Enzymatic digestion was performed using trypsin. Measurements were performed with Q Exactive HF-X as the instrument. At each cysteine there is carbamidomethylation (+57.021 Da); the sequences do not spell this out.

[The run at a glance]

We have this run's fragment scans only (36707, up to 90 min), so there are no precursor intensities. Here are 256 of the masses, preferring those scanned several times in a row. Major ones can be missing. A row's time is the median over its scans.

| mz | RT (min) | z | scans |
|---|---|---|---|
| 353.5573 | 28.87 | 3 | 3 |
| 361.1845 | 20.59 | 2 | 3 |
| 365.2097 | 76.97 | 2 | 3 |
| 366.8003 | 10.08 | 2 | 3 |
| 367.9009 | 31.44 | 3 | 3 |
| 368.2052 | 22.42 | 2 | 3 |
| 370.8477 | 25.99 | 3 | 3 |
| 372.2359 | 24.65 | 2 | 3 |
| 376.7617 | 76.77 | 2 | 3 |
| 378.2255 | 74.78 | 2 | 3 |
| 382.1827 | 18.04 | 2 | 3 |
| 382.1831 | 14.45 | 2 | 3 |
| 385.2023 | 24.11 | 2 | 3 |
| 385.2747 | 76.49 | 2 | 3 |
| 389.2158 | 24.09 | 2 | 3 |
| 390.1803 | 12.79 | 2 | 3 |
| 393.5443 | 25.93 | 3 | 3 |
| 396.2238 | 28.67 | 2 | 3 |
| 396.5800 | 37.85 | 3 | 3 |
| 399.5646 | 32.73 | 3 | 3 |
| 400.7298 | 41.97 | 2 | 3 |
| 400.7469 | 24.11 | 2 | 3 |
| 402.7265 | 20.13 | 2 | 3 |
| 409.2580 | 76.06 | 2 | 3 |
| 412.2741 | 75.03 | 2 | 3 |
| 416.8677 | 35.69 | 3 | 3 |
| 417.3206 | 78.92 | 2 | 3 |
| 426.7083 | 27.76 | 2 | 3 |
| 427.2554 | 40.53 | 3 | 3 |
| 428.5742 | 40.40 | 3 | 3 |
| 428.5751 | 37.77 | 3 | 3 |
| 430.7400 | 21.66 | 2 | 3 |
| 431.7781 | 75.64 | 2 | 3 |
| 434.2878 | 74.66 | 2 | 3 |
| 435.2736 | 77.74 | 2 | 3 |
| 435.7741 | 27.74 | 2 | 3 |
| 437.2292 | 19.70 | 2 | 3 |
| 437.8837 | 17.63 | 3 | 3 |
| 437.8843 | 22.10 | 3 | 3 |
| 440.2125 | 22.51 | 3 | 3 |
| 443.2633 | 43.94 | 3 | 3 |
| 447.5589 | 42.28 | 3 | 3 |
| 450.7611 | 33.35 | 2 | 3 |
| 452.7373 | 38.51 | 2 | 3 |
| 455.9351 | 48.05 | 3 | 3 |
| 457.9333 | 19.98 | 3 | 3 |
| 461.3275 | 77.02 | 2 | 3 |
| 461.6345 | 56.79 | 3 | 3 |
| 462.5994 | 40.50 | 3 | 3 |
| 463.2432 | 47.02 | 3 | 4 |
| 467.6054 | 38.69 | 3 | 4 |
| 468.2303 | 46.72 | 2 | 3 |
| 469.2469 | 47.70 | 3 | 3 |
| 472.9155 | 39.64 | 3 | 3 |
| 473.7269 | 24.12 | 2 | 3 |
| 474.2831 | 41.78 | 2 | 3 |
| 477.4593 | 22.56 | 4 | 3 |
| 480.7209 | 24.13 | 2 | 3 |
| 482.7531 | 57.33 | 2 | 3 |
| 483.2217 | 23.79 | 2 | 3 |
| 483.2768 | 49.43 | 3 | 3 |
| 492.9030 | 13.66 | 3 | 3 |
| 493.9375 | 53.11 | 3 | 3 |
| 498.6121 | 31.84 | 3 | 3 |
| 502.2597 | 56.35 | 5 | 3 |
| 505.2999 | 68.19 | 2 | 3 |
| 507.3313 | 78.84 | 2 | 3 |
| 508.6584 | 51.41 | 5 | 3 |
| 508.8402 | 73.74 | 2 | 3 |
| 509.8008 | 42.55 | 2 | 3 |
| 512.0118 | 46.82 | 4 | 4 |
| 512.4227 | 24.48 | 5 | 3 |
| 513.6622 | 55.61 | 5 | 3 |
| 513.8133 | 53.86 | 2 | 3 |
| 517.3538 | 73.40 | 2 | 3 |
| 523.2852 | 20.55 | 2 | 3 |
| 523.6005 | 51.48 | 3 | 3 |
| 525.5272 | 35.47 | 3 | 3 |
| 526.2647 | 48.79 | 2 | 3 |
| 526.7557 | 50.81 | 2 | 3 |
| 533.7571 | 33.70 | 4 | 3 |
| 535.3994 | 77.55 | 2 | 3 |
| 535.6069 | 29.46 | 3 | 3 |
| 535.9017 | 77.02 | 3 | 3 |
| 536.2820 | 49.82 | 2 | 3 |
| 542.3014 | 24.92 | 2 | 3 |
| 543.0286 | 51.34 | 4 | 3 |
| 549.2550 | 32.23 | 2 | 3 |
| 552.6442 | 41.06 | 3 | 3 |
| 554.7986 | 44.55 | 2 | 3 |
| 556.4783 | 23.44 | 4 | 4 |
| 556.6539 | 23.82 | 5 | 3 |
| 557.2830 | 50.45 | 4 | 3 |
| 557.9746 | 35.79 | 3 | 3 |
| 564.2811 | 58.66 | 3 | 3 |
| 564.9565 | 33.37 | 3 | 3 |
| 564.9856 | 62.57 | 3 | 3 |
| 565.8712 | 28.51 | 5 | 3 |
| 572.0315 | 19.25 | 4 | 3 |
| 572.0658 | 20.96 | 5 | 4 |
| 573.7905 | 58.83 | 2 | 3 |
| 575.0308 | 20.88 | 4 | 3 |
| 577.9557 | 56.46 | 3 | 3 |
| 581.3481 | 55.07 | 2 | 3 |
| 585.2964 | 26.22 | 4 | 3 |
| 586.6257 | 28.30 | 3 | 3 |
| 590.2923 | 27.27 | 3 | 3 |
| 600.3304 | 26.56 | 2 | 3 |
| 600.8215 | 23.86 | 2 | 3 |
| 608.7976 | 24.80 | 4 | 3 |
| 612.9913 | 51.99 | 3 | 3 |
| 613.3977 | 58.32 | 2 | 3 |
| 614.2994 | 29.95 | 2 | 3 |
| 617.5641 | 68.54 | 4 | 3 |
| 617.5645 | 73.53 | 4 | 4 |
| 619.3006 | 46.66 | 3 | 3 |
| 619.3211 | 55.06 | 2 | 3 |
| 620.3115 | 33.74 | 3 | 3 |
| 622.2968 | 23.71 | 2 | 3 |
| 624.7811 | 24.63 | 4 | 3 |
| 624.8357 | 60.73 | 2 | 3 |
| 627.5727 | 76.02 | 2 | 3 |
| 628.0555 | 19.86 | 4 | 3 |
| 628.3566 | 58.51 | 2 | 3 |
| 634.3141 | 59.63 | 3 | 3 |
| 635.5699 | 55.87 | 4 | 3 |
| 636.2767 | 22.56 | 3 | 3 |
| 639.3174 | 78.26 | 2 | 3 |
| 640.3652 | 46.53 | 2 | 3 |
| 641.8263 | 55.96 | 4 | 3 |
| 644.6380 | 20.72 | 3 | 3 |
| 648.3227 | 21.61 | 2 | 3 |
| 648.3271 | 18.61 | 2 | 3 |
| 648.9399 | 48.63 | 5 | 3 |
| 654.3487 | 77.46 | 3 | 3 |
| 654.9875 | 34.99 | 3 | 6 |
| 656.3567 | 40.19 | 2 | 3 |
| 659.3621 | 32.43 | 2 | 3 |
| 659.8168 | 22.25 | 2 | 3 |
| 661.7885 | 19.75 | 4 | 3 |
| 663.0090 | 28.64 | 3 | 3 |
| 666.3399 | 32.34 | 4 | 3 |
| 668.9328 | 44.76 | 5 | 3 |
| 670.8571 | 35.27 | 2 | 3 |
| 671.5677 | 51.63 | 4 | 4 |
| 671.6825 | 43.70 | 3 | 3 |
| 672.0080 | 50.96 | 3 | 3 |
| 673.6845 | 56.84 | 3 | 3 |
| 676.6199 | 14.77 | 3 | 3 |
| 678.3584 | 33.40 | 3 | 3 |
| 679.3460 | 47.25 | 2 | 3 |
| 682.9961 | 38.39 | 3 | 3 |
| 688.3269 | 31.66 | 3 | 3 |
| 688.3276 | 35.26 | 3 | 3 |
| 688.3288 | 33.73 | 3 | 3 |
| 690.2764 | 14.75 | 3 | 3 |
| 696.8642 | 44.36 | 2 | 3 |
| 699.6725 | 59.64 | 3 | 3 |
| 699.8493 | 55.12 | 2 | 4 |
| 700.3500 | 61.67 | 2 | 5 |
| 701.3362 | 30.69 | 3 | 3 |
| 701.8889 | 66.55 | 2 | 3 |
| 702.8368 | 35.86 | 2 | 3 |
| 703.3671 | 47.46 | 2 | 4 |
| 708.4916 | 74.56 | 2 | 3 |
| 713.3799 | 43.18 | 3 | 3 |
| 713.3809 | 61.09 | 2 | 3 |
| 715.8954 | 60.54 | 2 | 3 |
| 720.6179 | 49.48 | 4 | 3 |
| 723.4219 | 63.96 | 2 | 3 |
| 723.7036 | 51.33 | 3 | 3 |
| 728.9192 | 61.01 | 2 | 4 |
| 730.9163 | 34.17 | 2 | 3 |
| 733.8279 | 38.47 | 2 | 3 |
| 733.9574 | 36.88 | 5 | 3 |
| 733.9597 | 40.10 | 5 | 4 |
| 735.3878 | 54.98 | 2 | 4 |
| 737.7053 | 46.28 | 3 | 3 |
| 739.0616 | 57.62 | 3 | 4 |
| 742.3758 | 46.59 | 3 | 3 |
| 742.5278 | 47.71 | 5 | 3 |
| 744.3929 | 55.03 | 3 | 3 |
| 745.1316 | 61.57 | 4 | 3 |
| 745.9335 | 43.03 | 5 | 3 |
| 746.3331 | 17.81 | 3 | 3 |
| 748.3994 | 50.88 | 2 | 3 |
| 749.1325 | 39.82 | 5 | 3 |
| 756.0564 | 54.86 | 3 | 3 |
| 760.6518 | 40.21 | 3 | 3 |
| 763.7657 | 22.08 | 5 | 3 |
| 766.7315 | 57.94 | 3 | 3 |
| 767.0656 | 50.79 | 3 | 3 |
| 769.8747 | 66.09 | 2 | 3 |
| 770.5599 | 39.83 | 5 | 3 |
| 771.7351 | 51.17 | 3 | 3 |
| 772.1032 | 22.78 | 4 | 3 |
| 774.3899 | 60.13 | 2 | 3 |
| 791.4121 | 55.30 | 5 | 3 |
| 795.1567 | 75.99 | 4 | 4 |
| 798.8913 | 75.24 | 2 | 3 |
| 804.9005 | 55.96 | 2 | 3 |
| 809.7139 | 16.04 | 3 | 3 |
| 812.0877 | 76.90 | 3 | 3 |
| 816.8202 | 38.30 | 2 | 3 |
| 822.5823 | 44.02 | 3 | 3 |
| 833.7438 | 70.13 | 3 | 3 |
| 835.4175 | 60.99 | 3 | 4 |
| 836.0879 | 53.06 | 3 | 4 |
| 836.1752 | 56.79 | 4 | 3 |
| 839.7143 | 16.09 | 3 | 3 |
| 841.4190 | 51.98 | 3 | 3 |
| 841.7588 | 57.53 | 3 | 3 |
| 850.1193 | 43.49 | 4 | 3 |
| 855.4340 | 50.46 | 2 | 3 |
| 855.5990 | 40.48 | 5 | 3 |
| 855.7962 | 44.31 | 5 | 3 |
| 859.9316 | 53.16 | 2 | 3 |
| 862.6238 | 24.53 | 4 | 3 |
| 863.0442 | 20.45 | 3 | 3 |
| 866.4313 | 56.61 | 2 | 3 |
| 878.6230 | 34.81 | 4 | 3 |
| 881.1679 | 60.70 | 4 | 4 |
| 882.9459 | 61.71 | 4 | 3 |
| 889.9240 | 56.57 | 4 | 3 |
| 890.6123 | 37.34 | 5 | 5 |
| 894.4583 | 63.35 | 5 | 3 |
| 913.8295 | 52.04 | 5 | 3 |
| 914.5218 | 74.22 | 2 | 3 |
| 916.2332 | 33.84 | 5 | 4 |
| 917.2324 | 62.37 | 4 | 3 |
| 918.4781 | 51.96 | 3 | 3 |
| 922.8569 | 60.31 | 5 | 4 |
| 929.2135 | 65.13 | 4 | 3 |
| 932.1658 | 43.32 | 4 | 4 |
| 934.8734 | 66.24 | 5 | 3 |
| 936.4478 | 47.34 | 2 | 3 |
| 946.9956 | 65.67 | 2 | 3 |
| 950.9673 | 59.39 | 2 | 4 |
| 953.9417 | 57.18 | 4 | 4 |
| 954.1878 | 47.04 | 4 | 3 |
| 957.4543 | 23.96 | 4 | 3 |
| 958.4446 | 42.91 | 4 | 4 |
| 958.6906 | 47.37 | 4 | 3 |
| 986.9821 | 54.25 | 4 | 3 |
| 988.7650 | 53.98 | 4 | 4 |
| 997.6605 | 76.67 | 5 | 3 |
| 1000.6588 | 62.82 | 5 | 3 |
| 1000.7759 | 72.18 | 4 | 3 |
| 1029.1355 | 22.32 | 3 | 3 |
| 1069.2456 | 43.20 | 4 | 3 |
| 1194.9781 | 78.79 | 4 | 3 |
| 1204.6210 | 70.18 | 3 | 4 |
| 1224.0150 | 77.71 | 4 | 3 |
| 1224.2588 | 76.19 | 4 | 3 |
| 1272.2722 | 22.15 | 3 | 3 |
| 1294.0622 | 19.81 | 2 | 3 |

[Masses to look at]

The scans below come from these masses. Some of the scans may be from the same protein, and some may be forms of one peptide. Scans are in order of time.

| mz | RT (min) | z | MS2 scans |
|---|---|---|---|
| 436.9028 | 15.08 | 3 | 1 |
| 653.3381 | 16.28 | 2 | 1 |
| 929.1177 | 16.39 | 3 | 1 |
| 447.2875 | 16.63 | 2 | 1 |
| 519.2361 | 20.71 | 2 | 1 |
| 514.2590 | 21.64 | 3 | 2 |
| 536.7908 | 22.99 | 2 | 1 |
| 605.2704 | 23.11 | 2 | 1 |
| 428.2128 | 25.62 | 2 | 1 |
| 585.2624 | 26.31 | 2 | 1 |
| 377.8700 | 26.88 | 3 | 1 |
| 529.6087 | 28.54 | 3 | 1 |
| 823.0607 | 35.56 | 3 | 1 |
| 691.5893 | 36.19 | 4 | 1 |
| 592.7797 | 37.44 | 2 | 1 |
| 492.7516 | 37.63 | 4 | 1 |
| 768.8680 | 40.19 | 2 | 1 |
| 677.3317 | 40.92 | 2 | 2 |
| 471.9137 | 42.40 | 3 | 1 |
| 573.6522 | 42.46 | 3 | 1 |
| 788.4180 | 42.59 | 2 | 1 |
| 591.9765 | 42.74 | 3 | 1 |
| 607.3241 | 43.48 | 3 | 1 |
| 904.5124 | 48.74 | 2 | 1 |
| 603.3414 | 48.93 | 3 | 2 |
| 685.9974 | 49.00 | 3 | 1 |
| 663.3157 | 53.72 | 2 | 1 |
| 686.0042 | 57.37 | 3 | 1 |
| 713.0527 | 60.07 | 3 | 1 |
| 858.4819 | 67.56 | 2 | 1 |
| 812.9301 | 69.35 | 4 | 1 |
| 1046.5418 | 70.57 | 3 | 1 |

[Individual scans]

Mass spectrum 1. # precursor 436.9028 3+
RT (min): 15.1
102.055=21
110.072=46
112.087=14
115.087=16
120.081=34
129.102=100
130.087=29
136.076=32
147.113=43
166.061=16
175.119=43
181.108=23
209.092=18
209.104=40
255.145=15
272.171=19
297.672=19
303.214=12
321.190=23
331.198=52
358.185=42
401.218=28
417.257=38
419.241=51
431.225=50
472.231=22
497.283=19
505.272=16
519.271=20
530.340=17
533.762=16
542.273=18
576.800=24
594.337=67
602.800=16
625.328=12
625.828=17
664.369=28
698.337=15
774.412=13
Candidates: {"RWESRPPQPR": "almost certain"}
Ion assignments: {"102.06": "E immonium", "112.09": "R-17 immonium", "175.12": "y1", "255.15": "y2-17", "272.17": "y2", "297.67": "y5(2+)", "358.19": "b5(2+)", "419.24": "y7(2+)", "431.23": "precursor-17(3+)", "472.23": "b3", "497.28": "y4", "519.27": "b8(2+)", "576.80": "y9(2+)", "594.34": "y5", "698.34": "b5-17"}

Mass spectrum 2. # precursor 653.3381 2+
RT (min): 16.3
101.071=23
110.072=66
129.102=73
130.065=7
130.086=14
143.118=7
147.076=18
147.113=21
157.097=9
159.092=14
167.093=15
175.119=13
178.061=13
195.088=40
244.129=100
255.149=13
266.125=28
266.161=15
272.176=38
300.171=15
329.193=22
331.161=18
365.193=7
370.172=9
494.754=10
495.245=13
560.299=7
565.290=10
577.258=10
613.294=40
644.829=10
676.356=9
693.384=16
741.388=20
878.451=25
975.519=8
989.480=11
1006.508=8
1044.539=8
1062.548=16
Candidates: {"WLQHKPGQSPQ": "almost certain"}
Ion assignments: {"101.07": "Q immonium", "110.07": "H immonium", "147.08": "y1", "159.09": "W immonium", "244.13": "y2", "266.13": "int QH", "266.16": "int HK", "272.18": "a2", "300.17": "b2", "331.16": "y3", "370.17": "int PGQS", "494.75": "y9-18(2+)", "495.25": "y9-17(2+)", "560.30": "y10(2+)", "565.29": "b4", "613.29": "y6", "644.83": "precursor-17(2+)", "676.36": "b5-17", "693.38": "b5", "741.39": "y7", "878.45": "y8", "975.52": "b8", "989.48": "y9-17", "1006.51": "y9", "1044.54": "b9-18", "1062.55": "b9"}

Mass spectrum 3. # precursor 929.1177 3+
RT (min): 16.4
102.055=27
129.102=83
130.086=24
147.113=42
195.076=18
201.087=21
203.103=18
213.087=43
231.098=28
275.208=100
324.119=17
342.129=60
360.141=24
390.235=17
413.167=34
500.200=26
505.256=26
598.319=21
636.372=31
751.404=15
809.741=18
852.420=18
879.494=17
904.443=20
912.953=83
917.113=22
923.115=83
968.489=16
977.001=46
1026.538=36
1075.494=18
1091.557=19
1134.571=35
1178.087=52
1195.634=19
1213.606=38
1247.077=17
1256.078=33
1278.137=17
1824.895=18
Candidates: {"ETEASSEVKPTSTQDTSQKDFVDKK": "almost certain"}
Ion assignments: {"102.06": "a1", "129.10": "y1-18", "130.09": "y1-17", "147.11": "y1", "201.09": "int EA", "203.10": "a2", "213.09": "b2-18", "231.10": "b2", "275.21": "y2", "342.13": "b3-18", "360.14": "b3", "390.24": "y3", "413.17": "b4-18", "500.20": "b5-18", "598.32": "y10(2+)", "636.37": "y5", "751.40": "y6", "852.42": "y23(3+)", "879.49": "y7", "904.44": "y16-17(2+)", "912.95": "y16(2+)", "923.12": "precursor-18(3+)", "968.49": "y17-17(2+)", "977.00": "y17(2+)", "1026.54": "y18(2+)", "1075.49": "b20(2+)", "1134.57": "y20(2+)", "1178.09": "y21(2+)", "1195.63": "y10", "1213.61": "y22(2+)", "1247.08": "b23-18(2+)", "1256.08": "b23(2+)", "1278.14": "y23(2+)", "1824.90": "y16"}

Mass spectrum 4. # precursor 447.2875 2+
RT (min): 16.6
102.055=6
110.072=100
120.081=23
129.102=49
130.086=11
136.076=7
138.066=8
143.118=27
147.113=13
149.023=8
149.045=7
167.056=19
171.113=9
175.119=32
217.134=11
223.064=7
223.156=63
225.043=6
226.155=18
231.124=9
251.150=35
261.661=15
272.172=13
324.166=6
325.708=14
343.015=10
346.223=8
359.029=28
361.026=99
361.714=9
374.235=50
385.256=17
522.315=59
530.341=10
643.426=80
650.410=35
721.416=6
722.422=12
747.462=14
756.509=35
Candidates: {"HILNIKR": "highly likely"}
Ion assignments: {"110.07": "H immonium", "175.12": "y1", "223.16": "a2", "251.15": "b2", "346.22": "b3-18", "530.34": "y4", "643.43": "y5", "756.51": "y6"}

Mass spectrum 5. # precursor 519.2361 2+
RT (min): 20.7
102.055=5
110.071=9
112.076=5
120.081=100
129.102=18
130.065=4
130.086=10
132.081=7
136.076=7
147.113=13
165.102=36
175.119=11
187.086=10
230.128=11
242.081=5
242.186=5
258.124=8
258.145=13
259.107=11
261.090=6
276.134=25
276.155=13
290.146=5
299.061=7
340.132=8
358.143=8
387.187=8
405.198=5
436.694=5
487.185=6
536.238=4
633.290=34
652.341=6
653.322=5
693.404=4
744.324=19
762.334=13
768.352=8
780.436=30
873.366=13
Candidates: {"FQEPMEEK": "almost certain"}
Ion assignments: {"102.06": "E immonium", "120.08": "F immonium", "129.10": "y1-18", "130.09": "y1-17", "147.11": "y1", "258.12": "b2-18", "258.15": "y2-18", "259.11": "b2-17", "261.09": "int ME", "276.13": "b2", "276.16": "y2", "340.13": "int EPM-18", "358.14": "int EPM", "387.19": "y3-18", "405.20": "y3", "436.69": "y7-18(2+)", "487.19": "int EPME", "536.24": "y4", "633.29": "y5", "744.32": "y6-18", "762.33": "y6", "873.37": "y7-17"}

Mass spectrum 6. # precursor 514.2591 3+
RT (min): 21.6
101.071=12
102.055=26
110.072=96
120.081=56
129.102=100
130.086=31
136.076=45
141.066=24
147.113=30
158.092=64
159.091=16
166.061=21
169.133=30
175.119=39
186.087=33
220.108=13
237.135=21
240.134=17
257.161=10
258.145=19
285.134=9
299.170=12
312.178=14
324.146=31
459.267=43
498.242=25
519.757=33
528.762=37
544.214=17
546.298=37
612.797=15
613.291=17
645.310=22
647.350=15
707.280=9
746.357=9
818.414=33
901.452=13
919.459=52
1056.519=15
Candidates: {"NALWHTGNTSGQVR": "almost certain"}
Ion assignments: {"101.07": "Q immonium", "110.07": "H immonium", "158.09": "a2", "159.09": "W immonium", "175.12": "y1", "186.09": "b2", "257.16": "y2-17", "299.17": "b3", "324.15": "int WH", "459.27": "y4", "498.24": "b9(2+)", "519.76": "y10-18(2+)", "528.76": "y10(2+)", "546.30": "y5", "612.80": "y11-18(2+)", "613.29": "y11-17(2+)", "647.35": "y6", "818.41": "y8", "901.45": "y9-18", "919.46": "y9", "1056.52": "y10"}
Probably mixed in: HFDGSYSTFGEHR, charge 3, m/z 513.89; its peaks: b2 285.13, y2 312.18, b5 544.21, y5 645.31, b6 707.28, y6 746.36

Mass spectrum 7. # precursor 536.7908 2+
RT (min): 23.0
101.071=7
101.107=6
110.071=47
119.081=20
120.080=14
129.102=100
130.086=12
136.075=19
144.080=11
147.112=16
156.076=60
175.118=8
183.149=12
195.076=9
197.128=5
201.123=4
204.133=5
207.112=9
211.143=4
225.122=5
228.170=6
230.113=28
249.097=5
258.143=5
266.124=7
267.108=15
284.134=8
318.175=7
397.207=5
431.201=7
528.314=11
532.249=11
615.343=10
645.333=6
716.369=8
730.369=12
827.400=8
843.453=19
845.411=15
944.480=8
Candidates: {"KVEALTFQH": "almost certain"}
Ion assignments: {"101.07": "Q immonium", "101.11": "a1", "110.07": "H immonium", "120.08": "F immonium", "156.08": "y1", "211.14": "b2-17", "228.17": "b2", "266.12": "y2-18", "267.11": "y2-17", "284.13": "y2", "431.20": "y3", "532.25": "y4", "645.33": "y5", "716.37": "y6", "827.40": "y7-18", "845.41": "y7", "944.48": "y8"}

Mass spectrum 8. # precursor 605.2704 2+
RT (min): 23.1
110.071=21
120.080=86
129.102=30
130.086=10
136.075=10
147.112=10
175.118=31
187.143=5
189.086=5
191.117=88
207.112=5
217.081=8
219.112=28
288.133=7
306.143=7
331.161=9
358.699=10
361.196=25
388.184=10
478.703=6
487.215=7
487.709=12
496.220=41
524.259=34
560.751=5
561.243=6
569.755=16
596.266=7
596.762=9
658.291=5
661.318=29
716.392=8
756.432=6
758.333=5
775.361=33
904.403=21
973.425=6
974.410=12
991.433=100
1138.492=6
Candidates: {"AFSENHYWR": "highly likely"}
Ion assignments: {"110.07": "H immonium", "120.08": "F immonium", "136.08": "Y immonium", "175.12": "y1", "189.09": "int SE-28", "191.12": "a2", "217.08": "int SE", "219.11": "b2", "288.13": "b3-18", "306.14": "b3", "331.16": "y4(2+)", "361.20": "y2", "388.18": "y5(2+)", "487.22": "y7-18(2+)", "487.71": "y7-17(2+)", "496.22": "y7(2+)", "524.26": "y3", "560.75": "y8-18(2+)", "561.24": "y8-17(2+)", "569.76": "y8(2+)", "596.27": "precursor-18(2+)", "596.76": "precursor-17(2+)", "661.32": "y4", "758.33": "y5-17", "775.36": "y5", "904.40": "y6", "973.43": "y7-18", "974.41": "y7-17", "991.43": "y7", "1138.49": "y8"}

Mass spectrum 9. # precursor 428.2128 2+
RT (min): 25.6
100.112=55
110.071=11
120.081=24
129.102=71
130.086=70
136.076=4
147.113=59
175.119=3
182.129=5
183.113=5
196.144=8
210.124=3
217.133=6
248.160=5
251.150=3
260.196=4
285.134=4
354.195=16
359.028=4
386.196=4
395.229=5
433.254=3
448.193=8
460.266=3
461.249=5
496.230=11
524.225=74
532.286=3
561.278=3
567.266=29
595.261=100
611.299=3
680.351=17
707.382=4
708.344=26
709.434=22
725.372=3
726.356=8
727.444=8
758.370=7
Candidates: {"PFETSFK": "highly likely"}
Ion assignments: {"120.08": "F immonium", "129.10": "y1-18", "130.09": "y1-17", "147.11": "y1", "217.13": "a2", "611.30": "y5", "758.37": "y6"}

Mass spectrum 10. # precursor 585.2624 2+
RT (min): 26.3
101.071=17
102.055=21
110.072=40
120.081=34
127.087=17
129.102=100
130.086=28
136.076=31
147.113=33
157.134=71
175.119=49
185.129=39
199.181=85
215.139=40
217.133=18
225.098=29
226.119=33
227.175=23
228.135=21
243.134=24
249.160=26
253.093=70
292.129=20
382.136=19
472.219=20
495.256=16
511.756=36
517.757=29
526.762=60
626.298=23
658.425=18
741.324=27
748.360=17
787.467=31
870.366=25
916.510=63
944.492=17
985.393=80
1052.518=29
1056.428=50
Candidates: {"LADEDMNSFK": "almost certain"}
Ion assignments: {"102.06": "E immonium", "120.08": "F immonium", "129.10": "y1-18", "130.09": "y1-17", "147.11": "y1", "157.13": "a2", "185.13": "b2", "495.26": "y4", "626.30": "y5", "741.32": "y6", "870.37": "y7", "985.39": "y8", "1056.43": "y9"}

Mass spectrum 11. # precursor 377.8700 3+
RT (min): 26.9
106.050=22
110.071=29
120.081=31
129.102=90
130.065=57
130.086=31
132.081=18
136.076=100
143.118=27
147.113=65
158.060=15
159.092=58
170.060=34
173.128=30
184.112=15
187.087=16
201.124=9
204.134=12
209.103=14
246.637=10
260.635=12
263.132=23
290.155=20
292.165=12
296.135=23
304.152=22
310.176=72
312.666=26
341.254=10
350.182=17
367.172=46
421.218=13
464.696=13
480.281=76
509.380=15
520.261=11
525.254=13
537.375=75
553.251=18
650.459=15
Candidates: {"GTHAWVGLYK": "almost certain"}
Ion assignments: {"110.07": "H immonium", "129.10": "y1-18", "130.09": "y1-17", "136.08": "Y immonium", "147.11": "y1", "159.09": "W immonium", "209.10": "int HA", "292.17": "y2-18", "296.14": "b3", "310.18": "y2", "367.17": "b4", "480.28": "y4", "525.25": "a5", "553.25": "b5"}

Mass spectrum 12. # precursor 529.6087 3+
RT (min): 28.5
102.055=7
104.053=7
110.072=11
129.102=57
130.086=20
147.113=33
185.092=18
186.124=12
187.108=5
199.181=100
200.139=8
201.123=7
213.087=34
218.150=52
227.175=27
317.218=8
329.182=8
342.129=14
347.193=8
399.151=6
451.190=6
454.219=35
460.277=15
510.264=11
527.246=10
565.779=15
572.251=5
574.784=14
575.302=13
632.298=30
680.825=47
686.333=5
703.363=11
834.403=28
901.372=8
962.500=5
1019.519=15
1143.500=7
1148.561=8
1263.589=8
Candidates: {"ILPDEGKMQDLEAK": "almost certain"}
Ion assignments: {"102.06": "E immonium", "104.05": "M immonium", "129.10": "y1-18", "130.09": "y1-17", "147.11": "y1", "185.09": "int PD-28", "186.12": "int GK", "199.18": "a2", "200.14": "y2-18", "201.12": "y2-17", "213.09": "int PD", "218.15": "y2", "227.18": "b2", "329.18": "y3-18", "342.13": "int PDE", "347.19": "y3", "399.15": "int PDEG", "454.22": "y12(3+)", "460.28": "y4", "510.26": "y9(2+)", "527.25": "int PDEGK", "565.78": "y10-18(2+)", "574.78": "y10(2+)", "575.30": "y5", "632.30": "y11(2+)", "680.83": "y12(2+)", "686.33": "y6-17", "703.36": "y6", "834.40": "y7", "962.50": "y8", "1019.52": "y9", "1148.56": "y10", "1263.59": "y11"}

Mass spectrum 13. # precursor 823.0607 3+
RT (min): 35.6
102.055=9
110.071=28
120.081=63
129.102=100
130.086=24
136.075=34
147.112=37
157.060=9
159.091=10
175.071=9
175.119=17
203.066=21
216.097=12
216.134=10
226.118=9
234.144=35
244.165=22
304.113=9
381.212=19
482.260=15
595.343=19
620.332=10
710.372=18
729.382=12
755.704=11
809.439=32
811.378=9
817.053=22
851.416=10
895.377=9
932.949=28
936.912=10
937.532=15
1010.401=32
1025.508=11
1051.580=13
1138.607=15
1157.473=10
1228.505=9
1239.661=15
Candidates: {"SDTNGKYEDFATSNKVDLTFSK": "almost certain"}
Ion assignments: {"102.06": "E immonium", "120.08": "F immonium", "129.10": "y1-18", "130.09": "y1-17", "136.08": "Y immonium", "147.11": "y1", "175.07": "a2", "203.07": "b2", "216.10": "int TN", "216.13": "y2-18", "234.14": "y2", "304.11": "b3", "381.21": "y3", "482.26": "y4", "595.34": "y5", "620.33": "y11(2+)", "710.37": "y6", "729.38": "y13(2+)", "755.70": "y20(3+)", "809.44": "y7", "817.05": "precursor-18(3+)", "851.42": "y15(2+)", "895.38": "b8", "932.95": "y16(2+)", "936.91": "b17(2+)", "937.53": "y8", "1010.40": "b9", "1025.51": "y18(2+)", "1051.58": "y9", "1138.61": "y10", "1157.47": "b10", "1228.51": "b11", "1239.66": "y11"}

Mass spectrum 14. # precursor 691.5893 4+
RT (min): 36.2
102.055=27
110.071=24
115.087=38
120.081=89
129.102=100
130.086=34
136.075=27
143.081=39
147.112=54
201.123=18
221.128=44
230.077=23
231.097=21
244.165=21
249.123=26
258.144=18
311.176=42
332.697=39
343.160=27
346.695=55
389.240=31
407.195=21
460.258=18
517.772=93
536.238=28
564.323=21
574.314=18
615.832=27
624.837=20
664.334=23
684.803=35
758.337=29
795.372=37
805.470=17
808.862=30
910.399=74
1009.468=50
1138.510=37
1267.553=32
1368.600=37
Candidates: {"AAVKGHGAINDLTFTEEVDMKEMEK": "almost certain"}
Ion assignments: {"102.06": "E immonium", "110.07": "H immonium", "115.09": "a2", "120.08": "F immonium", "129.10": "y1-18", "130.09": "y1-17", "143.08": "b2", "147.11": "y1", "221.13": "int TF-28", "230.08": "int ND", "231.10": "int TE", "249.12": "int TF", "258.14": "y2-18", "311.18": "b7(2+)", "343.16": "int IND", "346.70": "b8(2+)", "407.20": "y3", "460.26": "b10(2+)", "517.77": "b11(2+)", "536.24": "y4", "564.32": "b6", "574.31": "b12(2+)", "615.83": "b13-18(2+)", "624.84": "b13(2+)", "664.33": "y5", "684.80": "y11(2+)", "758.34": "y12(2+)", "795.37": "y6", "805.47": "b9", "808.86": "y13(2+)", "910.40": "y7", "1009.47": "y8", "1138.51": "y9", "1267.55": "y10", "1368.60": "y11"}

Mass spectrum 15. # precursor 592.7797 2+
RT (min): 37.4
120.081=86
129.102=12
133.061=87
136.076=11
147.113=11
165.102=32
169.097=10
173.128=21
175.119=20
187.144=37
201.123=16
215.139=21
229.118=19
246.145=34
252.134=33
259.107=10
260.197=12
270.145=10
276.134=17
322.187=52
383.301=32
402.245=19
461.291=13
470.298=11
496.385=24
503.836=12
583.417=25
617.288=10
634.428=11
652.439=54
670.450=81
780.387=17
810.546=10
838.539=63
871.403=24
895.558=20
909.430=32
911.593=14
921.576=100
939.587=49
Candidates: {"FQETLEDFR": "almost certain"}
Ion assignments: {"120.08": "F immonium", "175.12": "y1", "259.11": "b2-17", "276.13": "b2", "322.19": "y2", "780.39": "y6", "909.43": "y7"}

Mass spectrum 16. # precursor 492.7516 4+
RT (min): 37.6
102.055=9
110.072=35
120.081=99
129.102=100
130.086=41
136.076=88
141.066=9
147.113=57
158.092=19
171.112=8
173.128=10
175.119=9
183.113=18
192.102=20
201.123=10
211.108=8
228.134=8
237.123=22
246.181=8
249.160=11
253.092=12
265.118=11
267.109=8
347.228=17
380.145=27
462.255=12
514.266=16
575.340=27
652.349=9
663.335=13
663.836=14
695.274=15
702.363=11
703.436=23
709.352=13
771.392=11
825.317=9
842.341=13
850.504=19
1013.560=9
Candidates: {"LNAEHDGAFYFKIDTVK": "almost certain"}
Ion assignments: {"102.06": "E immonium", "110.07": "H immonium", "120.08": "F immonium", "129.10": "y1-18", "130.09": "y1-17", "136.08": "Y immonium", "147.11": "y1", "173.13": "int TV-28", "183.11": "int TV-18", "201.12": "int TV", "211.11": "b2-17", "228.13": "b2", "246.18": "y2", "253.09": "int HD", "267.11": "int EH", "347.23": "y3", "462.26": "y4", "514.27": "y13(3+)", "575.34": "y5", "702.36": "y12(2+)", "703.44": "y6", "850.50": "y7", "1013.56": "y8"}

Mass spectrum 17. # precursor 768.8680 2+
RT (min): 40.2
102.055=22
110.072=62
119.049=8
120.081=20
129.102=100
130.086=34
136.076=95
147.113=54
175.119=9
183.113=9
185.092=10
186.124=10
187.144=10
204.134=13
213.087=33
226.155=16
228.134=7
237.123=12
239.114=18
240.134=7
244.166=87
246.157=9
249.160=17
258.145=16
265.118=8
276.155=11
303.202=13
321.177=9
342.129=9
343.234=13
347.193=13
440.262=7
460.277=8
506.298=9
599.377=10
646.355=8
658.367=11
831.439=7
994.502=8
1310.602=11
Candidates: {"LNNGGSYNAWIAEK": "highly likely"}
Ion assignments: {"102.06": "E immonium", "129.10": "y1-18", "130.09": "y1-17", "136.08": "Y immonium", "147.11": "y1", "228.13": "b2", "258.15": "y2-18", "276.16": "y2", "347.19": "y3", "460.28": "y4", "646.36": "y5", "831.44": "y7", "994.50": "y8"}

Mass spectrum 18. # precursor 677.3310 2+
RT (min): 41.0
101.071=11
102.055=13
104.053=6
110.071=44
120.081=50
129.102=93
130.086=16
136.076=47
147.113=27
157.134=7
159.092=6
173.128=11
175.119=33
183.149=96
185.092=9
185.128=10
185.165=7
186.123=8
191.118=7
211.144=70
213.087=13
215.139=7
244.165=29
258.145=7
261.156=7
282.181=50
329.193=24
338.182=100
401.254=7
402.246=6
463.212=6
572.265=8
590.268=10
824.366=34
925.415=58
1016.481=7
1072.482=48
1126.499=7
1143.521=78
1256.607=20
Candidates: {"PLAFTFSHDYR": "almost certain"}
Ion assignments: {"110.07": "H immonium", "120.08": "F immonium", "136.08": "Y immonium", "157.13": "int LA-28", "175.12": "y1", "183.15": "a2", "185.13": "int LA", "211.14": "b2", "282.18": "b3", "338.18": "y2", "463.21": "y7(2+)", "572.27": "y9(2+)", "590.27": "y4", "824.37": "y6", "925.42": "y7", "1016.48": "b9", "1072.48": "y8", "1126.50": "y9-17", "1143.52": "y9", "1256.61": "y10"}

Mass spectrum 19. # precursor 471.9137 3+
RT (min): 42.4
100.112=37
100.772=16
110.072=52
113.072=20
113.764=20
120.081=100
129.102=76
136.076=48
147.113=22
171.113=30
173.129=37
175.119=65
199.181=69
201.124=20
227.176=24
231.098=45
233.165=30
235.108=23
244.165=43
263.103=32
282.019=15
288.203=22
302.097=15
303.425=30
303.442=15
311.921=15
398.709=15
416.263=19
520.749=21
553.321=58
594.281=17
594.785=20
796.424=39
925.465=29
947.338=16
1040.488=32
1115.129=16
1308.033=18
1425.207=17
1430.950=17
Candidates: {"ILFDEGWHQIR": "almost certain"}
Ion assignments: {"110.07": "H immonium", "120.08": "F immonium", "175.12": "y1", "199.18": "a2", "227.18": "b2", "235.11": "int FD-28", "263.10": "int FD", "288.20": "y2", "302.10": "int DEG", "398.71": "y6(2+)", "416.26": "y3", "520.75": "y8(2+)", "553.32": "y4", "594.28": "y9(2+)", "594.79": "y9(2+) M+1", "796.42": "y6", "925.47": "y7", "1040.49": "y8"}

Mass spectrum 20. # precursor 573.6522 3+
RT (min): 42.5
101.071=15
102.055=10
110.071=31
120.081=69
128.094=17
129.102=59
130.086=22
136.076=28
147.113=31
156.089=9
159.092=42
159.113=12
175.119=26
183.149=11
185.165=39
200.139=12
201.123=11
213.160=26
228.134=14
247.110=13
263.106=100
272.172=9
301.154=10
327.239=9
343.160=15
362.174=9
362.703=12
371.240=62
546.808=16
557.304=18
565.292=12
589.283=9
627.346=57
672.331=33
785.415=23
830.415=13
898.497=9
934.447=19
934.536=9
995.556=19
Candidates: {"KNEALAPPLLDADPVR": "almost certain"}
Ion assignments: {"102.06": "E immonium", "175.12": "y1", "362.70": "b7(2+)", "371.24": "y3", "546.81": "y10(2+)", "557.30": "y5", "627.35": "b6", "672.33": "y6", "785.42": "y7", "898.50": "y8", "934.54": "b9", "995.56": "y9"}

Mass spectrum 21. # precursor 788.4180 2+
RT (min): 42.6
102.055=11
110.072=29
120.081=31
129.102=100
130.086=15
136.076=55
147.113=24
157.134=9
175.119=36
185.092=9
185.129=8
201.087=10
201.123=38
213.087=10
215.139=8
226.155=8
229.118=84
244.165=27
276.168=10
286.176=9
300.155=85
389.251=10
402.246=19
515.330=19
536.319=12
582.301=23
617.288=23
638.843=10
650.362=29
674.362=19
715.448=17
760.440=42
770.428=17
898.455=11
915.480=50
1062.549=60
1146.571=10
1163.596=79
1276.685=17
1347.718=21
Candidates: {"VEALTFQHNFLTR": "almost certain"}
Ion assignments: {"102.06": "E immonium", "110.07": "H immonium", "120.08": "F immonium", "157.13": "int AL-28", "175.12": "y1", "185.13": "int AL", "201.09": "int EA", "201.12": "a2", "215.14": "int LT", "229.12": "b2", "276.17": "y2", "286.18": "int ALT", "300.16": "b3", "389.25": "y3", "536.32": "y4", "582.30": "y9(2+)", "638.84": "y10(2+)", "650.36": "y5", "674.36": "y11(2+)", "898.46": "y7-17", "915.48": "y7", "1062.55": "y8", "1146.57": "y9-17", "1163.60": "y9", "1276.69": "y10", "1347.72": "y11"}

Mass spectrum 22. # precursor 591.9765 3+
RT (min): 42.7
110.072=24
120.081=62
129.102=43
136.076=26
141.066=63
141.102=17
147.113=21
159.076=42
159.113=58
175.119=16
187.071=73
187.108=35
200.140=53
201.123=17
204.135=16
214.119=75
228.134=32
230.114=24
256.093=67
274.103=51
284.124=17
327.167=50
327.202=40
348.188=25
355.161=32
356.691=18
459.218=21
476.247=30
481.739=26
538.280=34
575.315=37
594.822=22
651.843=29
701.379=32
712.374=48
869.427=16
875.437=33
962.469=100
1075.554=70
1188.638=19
Candidates: {"ADSVVNLLSYHVQGSGK": "almost certain"}
Ion assignments: {"110.07": "H immonium", "129.10": "y1-18", "136.08": "Y immonium", "147.11": "y1", "159.08": "a2", "187.07": "b2", "187.11": "y2-17", "200.14": "int NL-28", "201.12": "int LS", "204.14": "y2", "214.12": "int VN", "228.13": "int NL", "230.11": "y5-17(2+)", "256.09": "b3-18", "274.10": "b3", "327.20": "int VNL", "348.19": "y4", "355.16": "b4-18", "356.69": "y7(2+)", "459.22": "y5-17", "476.25": "y5", "481.74": "y9(2+)", "538.28": "y10(2+)", "575.32": "y6", "594.82": "y11(2+)", "651.84": "y12(2+)", "701.38": "y13(2+)", "712.37": "y7", "875.44": "y8", "962.47": "y9", "1075.55": "y10", "1188.64": "y11"}

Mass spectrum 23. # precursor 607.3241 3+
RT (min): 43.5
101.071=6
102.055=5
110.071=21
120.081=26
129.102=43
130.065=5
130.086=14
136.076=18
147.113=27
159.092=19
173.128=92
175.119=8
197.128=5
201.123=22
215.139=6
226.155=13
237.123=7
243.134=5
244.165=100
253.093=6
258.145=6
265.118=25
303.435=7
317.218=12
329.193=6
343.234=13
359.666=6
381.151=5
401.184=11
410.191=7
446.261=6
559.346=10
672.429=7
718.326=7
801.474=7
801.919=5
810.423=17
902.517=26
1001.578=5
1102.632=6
Candidates: {"SLGAHDHTVTEILEGLK": "almost certain"}
Ion assignments: {"102.06": "E immonium", "110.07": "H immonium", "129.10": "y1-18", "130.09": "y1-17", "147.11": "y1", "173.13": "a2", "201.12": "b2", "215.14": "int EI-28", "243.13": "int EI", "253.09": "int HD", "258.15": "b3", "317.22": "y3", "359.67": "b7(2+)", "381.15": "int GAHD", "401.18": "b8-18(2+)", "410.19": "b8(2+)", "446.26": "y4", "559.35": "y5", "672.43": "y6", "718.33": "b7", "801.47": "y7", "810.42": "y15(2+)", "902.52": "y8", "1001.58": "y9", "1102.63": "y10"}

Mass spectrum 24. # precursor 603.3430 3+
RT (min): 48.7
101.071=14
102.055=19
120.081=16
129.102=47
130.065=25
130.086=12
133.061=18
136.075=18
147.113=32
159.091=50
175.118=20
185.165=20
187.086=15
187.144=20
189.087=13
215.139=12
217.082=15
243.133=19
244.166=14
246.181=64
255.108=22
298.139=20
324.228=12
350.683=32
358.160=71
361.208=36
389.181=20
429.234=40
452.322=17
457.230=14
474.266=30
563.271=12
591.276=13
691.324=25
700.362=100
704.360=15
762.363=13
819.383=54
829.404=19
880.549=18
Candidates: {"DTVIKPLLVEPEGIER": "highly likely"}
Ion assignments: {"102.06": "E immonium", "175.12": "y1", "189.09": "a2", "217.08": "b2", "298.14": "b3-18", "324.23": "int PLL", "350.68": "y6(2+)", "429.23": "b4", "452.32": "int IKPL", "474.27": "y4", "700.36": "y6", "829.40": "y7", "880.55": "b8"}

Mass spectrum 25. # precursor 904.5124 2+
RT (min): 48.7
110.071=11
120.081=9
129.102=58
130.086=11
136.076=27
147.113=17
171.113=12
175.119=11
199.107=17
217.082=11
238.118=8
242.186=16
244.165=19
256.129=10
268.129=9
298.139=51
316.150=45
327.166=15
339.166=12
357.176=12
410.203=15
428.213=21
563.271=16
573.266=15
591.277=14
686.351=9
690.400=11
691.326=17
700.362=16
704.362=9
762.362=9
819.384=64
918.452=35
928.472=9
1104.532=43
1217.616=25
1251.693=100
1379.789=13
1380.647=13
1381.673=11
The same neutral mass as scan 24, at another charge and at about the same time. Shared peaks include scan 24's b2, y1 and y6.
Candidates: {"DTVIKPLLVEPEGIER": "highly likely"}
Ion assignments: {"175.12": "y1", "217.08": "b2", "298.14": "b3-18", "316.15": "b3", "690.40": "y12(2+)", "700.36": "y6", "928.47": "y8", "1251.69": "y11", "1379.79": "y12"}

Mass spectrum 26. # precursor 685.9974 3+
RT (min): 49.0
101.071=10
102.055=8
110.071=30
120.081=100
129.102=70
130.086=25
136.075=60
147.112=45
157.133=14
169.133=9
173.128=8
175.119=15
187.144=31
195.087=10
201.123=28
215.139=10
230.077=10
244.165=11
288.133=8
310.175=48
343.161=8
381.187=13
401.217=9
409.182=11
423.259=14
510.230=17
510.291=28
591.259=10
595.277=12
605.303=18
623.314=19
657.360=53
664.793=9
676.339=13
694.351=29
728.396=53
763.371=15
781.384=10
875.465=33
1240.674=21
Candidates: {"VDGHTLASSN(-nh3)TDFAFSLYK": "more likely than not"}
Ion assignments: {"110.07": "H immonium", "120.08": "F immonium", "129.10": "y1-18", "130.09": "y1-17", "136.08": "Y immonium", "147.11": "y1", "173.13": "int SL-28", "187.14": "int TL-28", "195.09": "int GH", "201.12": "int SL", "215.14": "int TL", "310.18": "y2", "381.19": "a4", "409.18": "b4", "423.26": "y3", "510.23": "b5", "510.29": "y4", "591.26": "b12(2+)", "605.30": "b6-18", "623.31": "b6", "657.36": "y5", "664.79": "b13(2+)", "676.34": "b7-18", "694.35": "b7", "728.40": "y6", "763.37": "b8-18", "781.38": "b8", "875.47": "y7"}

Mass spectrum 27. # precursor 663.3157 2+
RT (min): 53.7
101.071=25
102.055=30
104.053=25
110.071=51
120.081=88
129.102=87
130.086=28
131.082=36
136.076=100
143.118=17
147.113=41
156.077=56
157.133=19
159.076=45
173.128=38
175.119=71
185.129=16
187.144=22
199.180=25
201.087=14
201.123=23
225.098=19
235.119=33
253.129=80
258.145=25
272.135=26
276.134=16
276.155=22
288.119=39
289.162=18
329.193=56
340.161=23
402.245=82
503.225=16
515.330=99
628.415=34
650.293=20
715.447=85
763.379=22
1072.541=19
Candidates: {"SAEFQLFYSPH": "almost certain"}
Ion assignments: {"101.07": "Q immonium", "102.06": "E immonium", "110.07": "H immonium", "120.08": "F immonium", "131.08": "a2", "136.08": "Y immonium", "156.08": "y1", "159.08": "b2", "235.12": "y2-18", "253.13": "y2", "288.12": "b3", "340.16": "y3", "503.23": "y4", "650.29": "y5", "763.38": "y6"}

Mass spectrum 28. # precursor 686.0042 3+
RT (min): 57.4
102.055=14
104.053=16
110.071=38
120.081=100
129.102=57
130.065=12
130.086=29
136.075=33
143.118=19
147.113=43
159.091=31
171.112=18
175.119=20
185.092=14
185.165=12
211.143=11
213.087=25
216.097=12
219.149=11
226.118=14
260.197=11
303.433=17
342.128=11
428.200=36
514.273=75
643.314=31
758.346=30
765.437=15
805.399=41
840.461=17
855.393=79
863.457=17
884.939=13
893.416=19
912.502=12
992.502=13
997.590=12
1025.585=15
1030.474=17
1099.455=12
Candidates: {"VGSPLGSLFVEDPDEPQNR": "highly likely"}
Ion assignments: {"102.06": "E immonium", "120.08": "F immonium", "129.10": "a2", "143.12": "int LG-28", "171.11": "int LG", "175.12": "y1", "185.09": "int SP", "211.14": "int PL", "213.09": "int DP", "226.12": "b3-18", "342.13": "int EDP", "428.20": "y7(2+)", "514.27": "y4", "643.31": "y5", "758.35": "y6", "840.46": "b9-18", "855.39": "y7", "1099.46": "y9"}

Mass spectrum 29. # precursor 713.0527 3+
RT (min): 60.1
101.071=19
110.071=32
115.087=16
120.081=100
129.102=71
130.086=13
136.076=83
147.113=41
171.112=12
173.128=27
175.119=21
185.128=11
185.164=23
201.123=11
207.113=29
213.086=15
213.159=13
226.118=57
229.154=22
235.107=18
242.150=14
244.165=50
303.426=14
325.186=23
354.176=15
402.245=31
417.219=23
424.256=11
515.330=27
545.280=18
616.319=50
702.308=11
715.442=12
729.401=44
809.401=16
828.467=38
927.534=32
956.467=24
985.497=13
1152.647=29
Candidates: {"LQAEMEVLAPQVVLAQGGGAR": "almost certain"}
Ion assignments: {"101.07": "Q immonium", "175.12": "y1", "242.15": "b2", "325.19": "int PQV", "417.22": "y5", "424.26": "int PQVV", "545.28": "y6", "616.32": "y7", "702.31": "b6", "729.40": "y8", "828.47": "y9", "927.53": "y10", "985.50": "b9", "1152.65": "y12"}

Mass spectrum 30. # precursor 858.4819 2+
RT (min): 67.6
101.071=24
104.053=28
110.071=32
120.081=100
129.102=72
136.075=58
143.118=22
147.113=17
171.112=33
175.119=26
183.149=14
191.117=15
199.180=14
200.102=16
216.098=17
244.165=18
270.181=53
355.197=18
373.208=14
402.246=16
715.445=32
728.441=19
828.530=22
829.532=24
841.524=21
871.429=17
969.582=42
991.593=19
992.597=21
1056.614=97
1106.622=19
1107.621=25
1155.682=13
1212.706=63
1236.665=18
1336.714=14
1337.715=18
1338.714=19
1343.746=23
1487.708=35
Candidates: {"SALTMGVSGALALLQGAR": "highly likely"}
Ion assignments: {"101.07": "Q immonium", "104.05": "M immonium", "175.12": "y1", "216.10": "int SGA", "244.17": "a3", "355.20": "b4-18", "373.21": "b4", "728.44": "y7", "841.52": "y8", "969.58": "y10", "1056.61": "y11", "1155.68": "y12", "1212.71": "y13", "1343.75": "y14"}

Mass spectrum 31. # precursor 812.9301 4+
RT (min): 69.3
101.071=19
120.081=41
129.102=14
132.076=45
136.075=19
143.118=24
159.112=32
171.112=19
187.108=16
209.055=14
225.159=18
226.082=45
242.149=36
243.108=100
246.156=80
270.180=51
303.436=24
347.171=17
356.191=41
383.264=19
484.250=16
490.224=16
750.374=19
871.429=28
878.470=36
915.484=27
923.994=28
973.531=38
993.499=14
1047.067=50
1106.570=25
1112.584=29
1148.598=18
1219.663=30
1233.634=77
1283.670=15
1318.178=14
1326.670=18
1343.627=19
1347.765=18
Candidates: {"NQLQLSVGNAMFVQEELKLLDKFIEDAR": "almost certain"}
Ion assignments: {"101.07": "Q immonium", "120.08": "F immonium", "159.11": "int SV-28", "187.11": "int SV", "226.08": "b2-17", "242.15": "int QL", "243.11": "b2", "246.16": "y2", "356.19": "b3", "484.25": "b4", "490.22": "y4", "750.37": "y6", "878.47": "y7", "915.48": "y15-17(2+)", "923.99": "y15(2+)", "973.53": "y16(2+)", "993.50": "y8", "1047.07": "y17(2+)", "1106.57": "y9", "1112.58": "y18(2+)", "1219.66": "y10", "1233.63": "y21(2+)", "1318.18": "y23-17(2+)", "1326.67": "y23(2+)", "1347.77": "y11"}

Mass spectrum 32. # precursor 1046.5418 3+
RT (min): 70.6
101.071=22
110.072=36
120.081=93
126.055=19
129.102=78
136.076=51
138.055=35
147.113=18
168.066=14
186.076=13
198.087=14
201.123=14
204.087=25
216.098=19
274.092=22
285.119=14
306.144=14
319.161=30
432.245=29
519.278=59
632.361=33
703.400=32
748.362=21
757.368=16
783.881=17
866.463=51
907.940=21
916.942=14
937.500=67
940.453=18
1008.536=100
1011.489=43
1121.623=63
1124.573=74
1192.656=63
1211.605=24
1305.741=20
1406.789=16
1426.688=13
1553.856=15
Candidates: {"ADIFLHENALSSQSAFTLAIAAYALSLGDK": "almost certain"}
Ion assignments: {"101.07": "Q immonium", "110.07": "H immonium", "120.08": "F immonium", "129.10": "y1-18", "136.08": "Y immonium", "147.11": "y1", "198.09": "int SQ-18", "201.12": "int LS", "216.10": "int SQ", "306.14": "int SAF", "319.16": "y3", "432.25": "y4", "519.28": "y5", "632.36": "y6", "703.40": "y7", "748.36": "b14-18(2+)", "757.37": "b14(2+)", "783.88": "b15-18(2+)", "866.46": "y8", "907.94": "b17-18(2+)", "916.94": "b17(2+)", "937.50": "y9", "940.45": "b8", "1008.54": "y10", "1011.49": "b9", "1121.62": "y11", "1124.57": "b10", "1192.66": "y12", "1211.61": "b11", "1305.74": "y13", "1406.79": "y14", "1426.69": "b13", "1553.86": "y15"}

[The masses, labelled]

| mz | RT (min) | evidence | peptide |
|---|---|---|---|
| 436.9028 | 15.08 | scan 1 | RWESRPPQPR |
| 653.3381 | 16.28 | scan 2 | WLQHKPGQSPQ |
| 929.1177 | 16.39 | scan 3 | ETEASSEVKPTSTQDTSQKDFVDKK |
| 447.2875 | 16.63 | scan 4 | HILNIKR |
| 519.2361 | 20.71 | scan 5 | FQEPMEEK |
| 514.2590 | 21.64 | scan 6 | NALWHTGNTSGQVR |
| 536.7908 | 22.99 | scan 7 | KVEALTFQH |
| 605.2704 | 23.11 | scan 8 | AFSENHYWR |
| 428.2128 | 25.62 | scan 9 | PFETSFK |
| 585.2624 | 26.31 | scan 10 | LADEDMNSFK |
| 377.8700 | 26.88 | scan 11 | GTHAWVGLYK |
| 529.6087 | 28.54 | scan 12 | ILPDEGKMQDLEAK |
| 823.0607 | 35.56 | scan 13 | SDTNGKYEDFATSNKVDLTFSK |
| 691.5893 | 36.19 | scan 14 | AAVKGHGAINDLTFTEEVDMKEMEK |
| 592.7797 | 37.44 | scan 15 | FQETLEDFR |
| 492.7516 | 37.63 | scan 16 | LNAEHDGAFYFKIDTVK |
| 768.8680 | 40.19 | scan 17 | LNNGGSYNAWIAEK |
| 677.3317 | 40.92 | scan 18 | PLAFTFSHDYR |
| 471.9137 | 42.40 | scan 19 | ILFDEGWHQIR |
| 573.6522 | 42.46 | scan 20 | KNEALAPPLLDADPVR |
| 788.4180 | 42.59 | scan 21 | VEALTFQHNFLTR |
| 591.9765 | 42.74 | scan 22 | ADSVVNLLSYHVQGSGK |
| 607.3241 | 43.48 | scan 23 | SLGAHDHTVTEILEGLK |
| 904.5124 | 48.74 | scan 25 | DTVIKPLLVEPEGIER |
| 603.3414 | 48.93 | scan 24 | DTVIKPLLVEPEGIER |
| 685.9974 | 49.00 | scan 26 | VDGHTLASSN(-nh3)TDFAFSLYK (uncertain) |
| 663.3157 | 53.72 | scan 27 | SAEFQLFYSPH |
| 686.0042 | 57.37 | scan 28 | VGSPLGSLFVEDPDEPQNR |
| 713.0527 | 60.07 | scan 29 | LQAEMEVLAPQVVLAQGGGAR |
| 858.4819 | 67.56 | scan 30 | SALTMGVSGALALLQGAR |
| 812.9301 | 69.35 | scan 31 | NQLQLSVGNAMFVQEELKLLDKFIEDAR |
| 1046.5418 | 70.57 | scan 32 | ADIFLHENALSSQSAFTLAIAAYALSLGDK |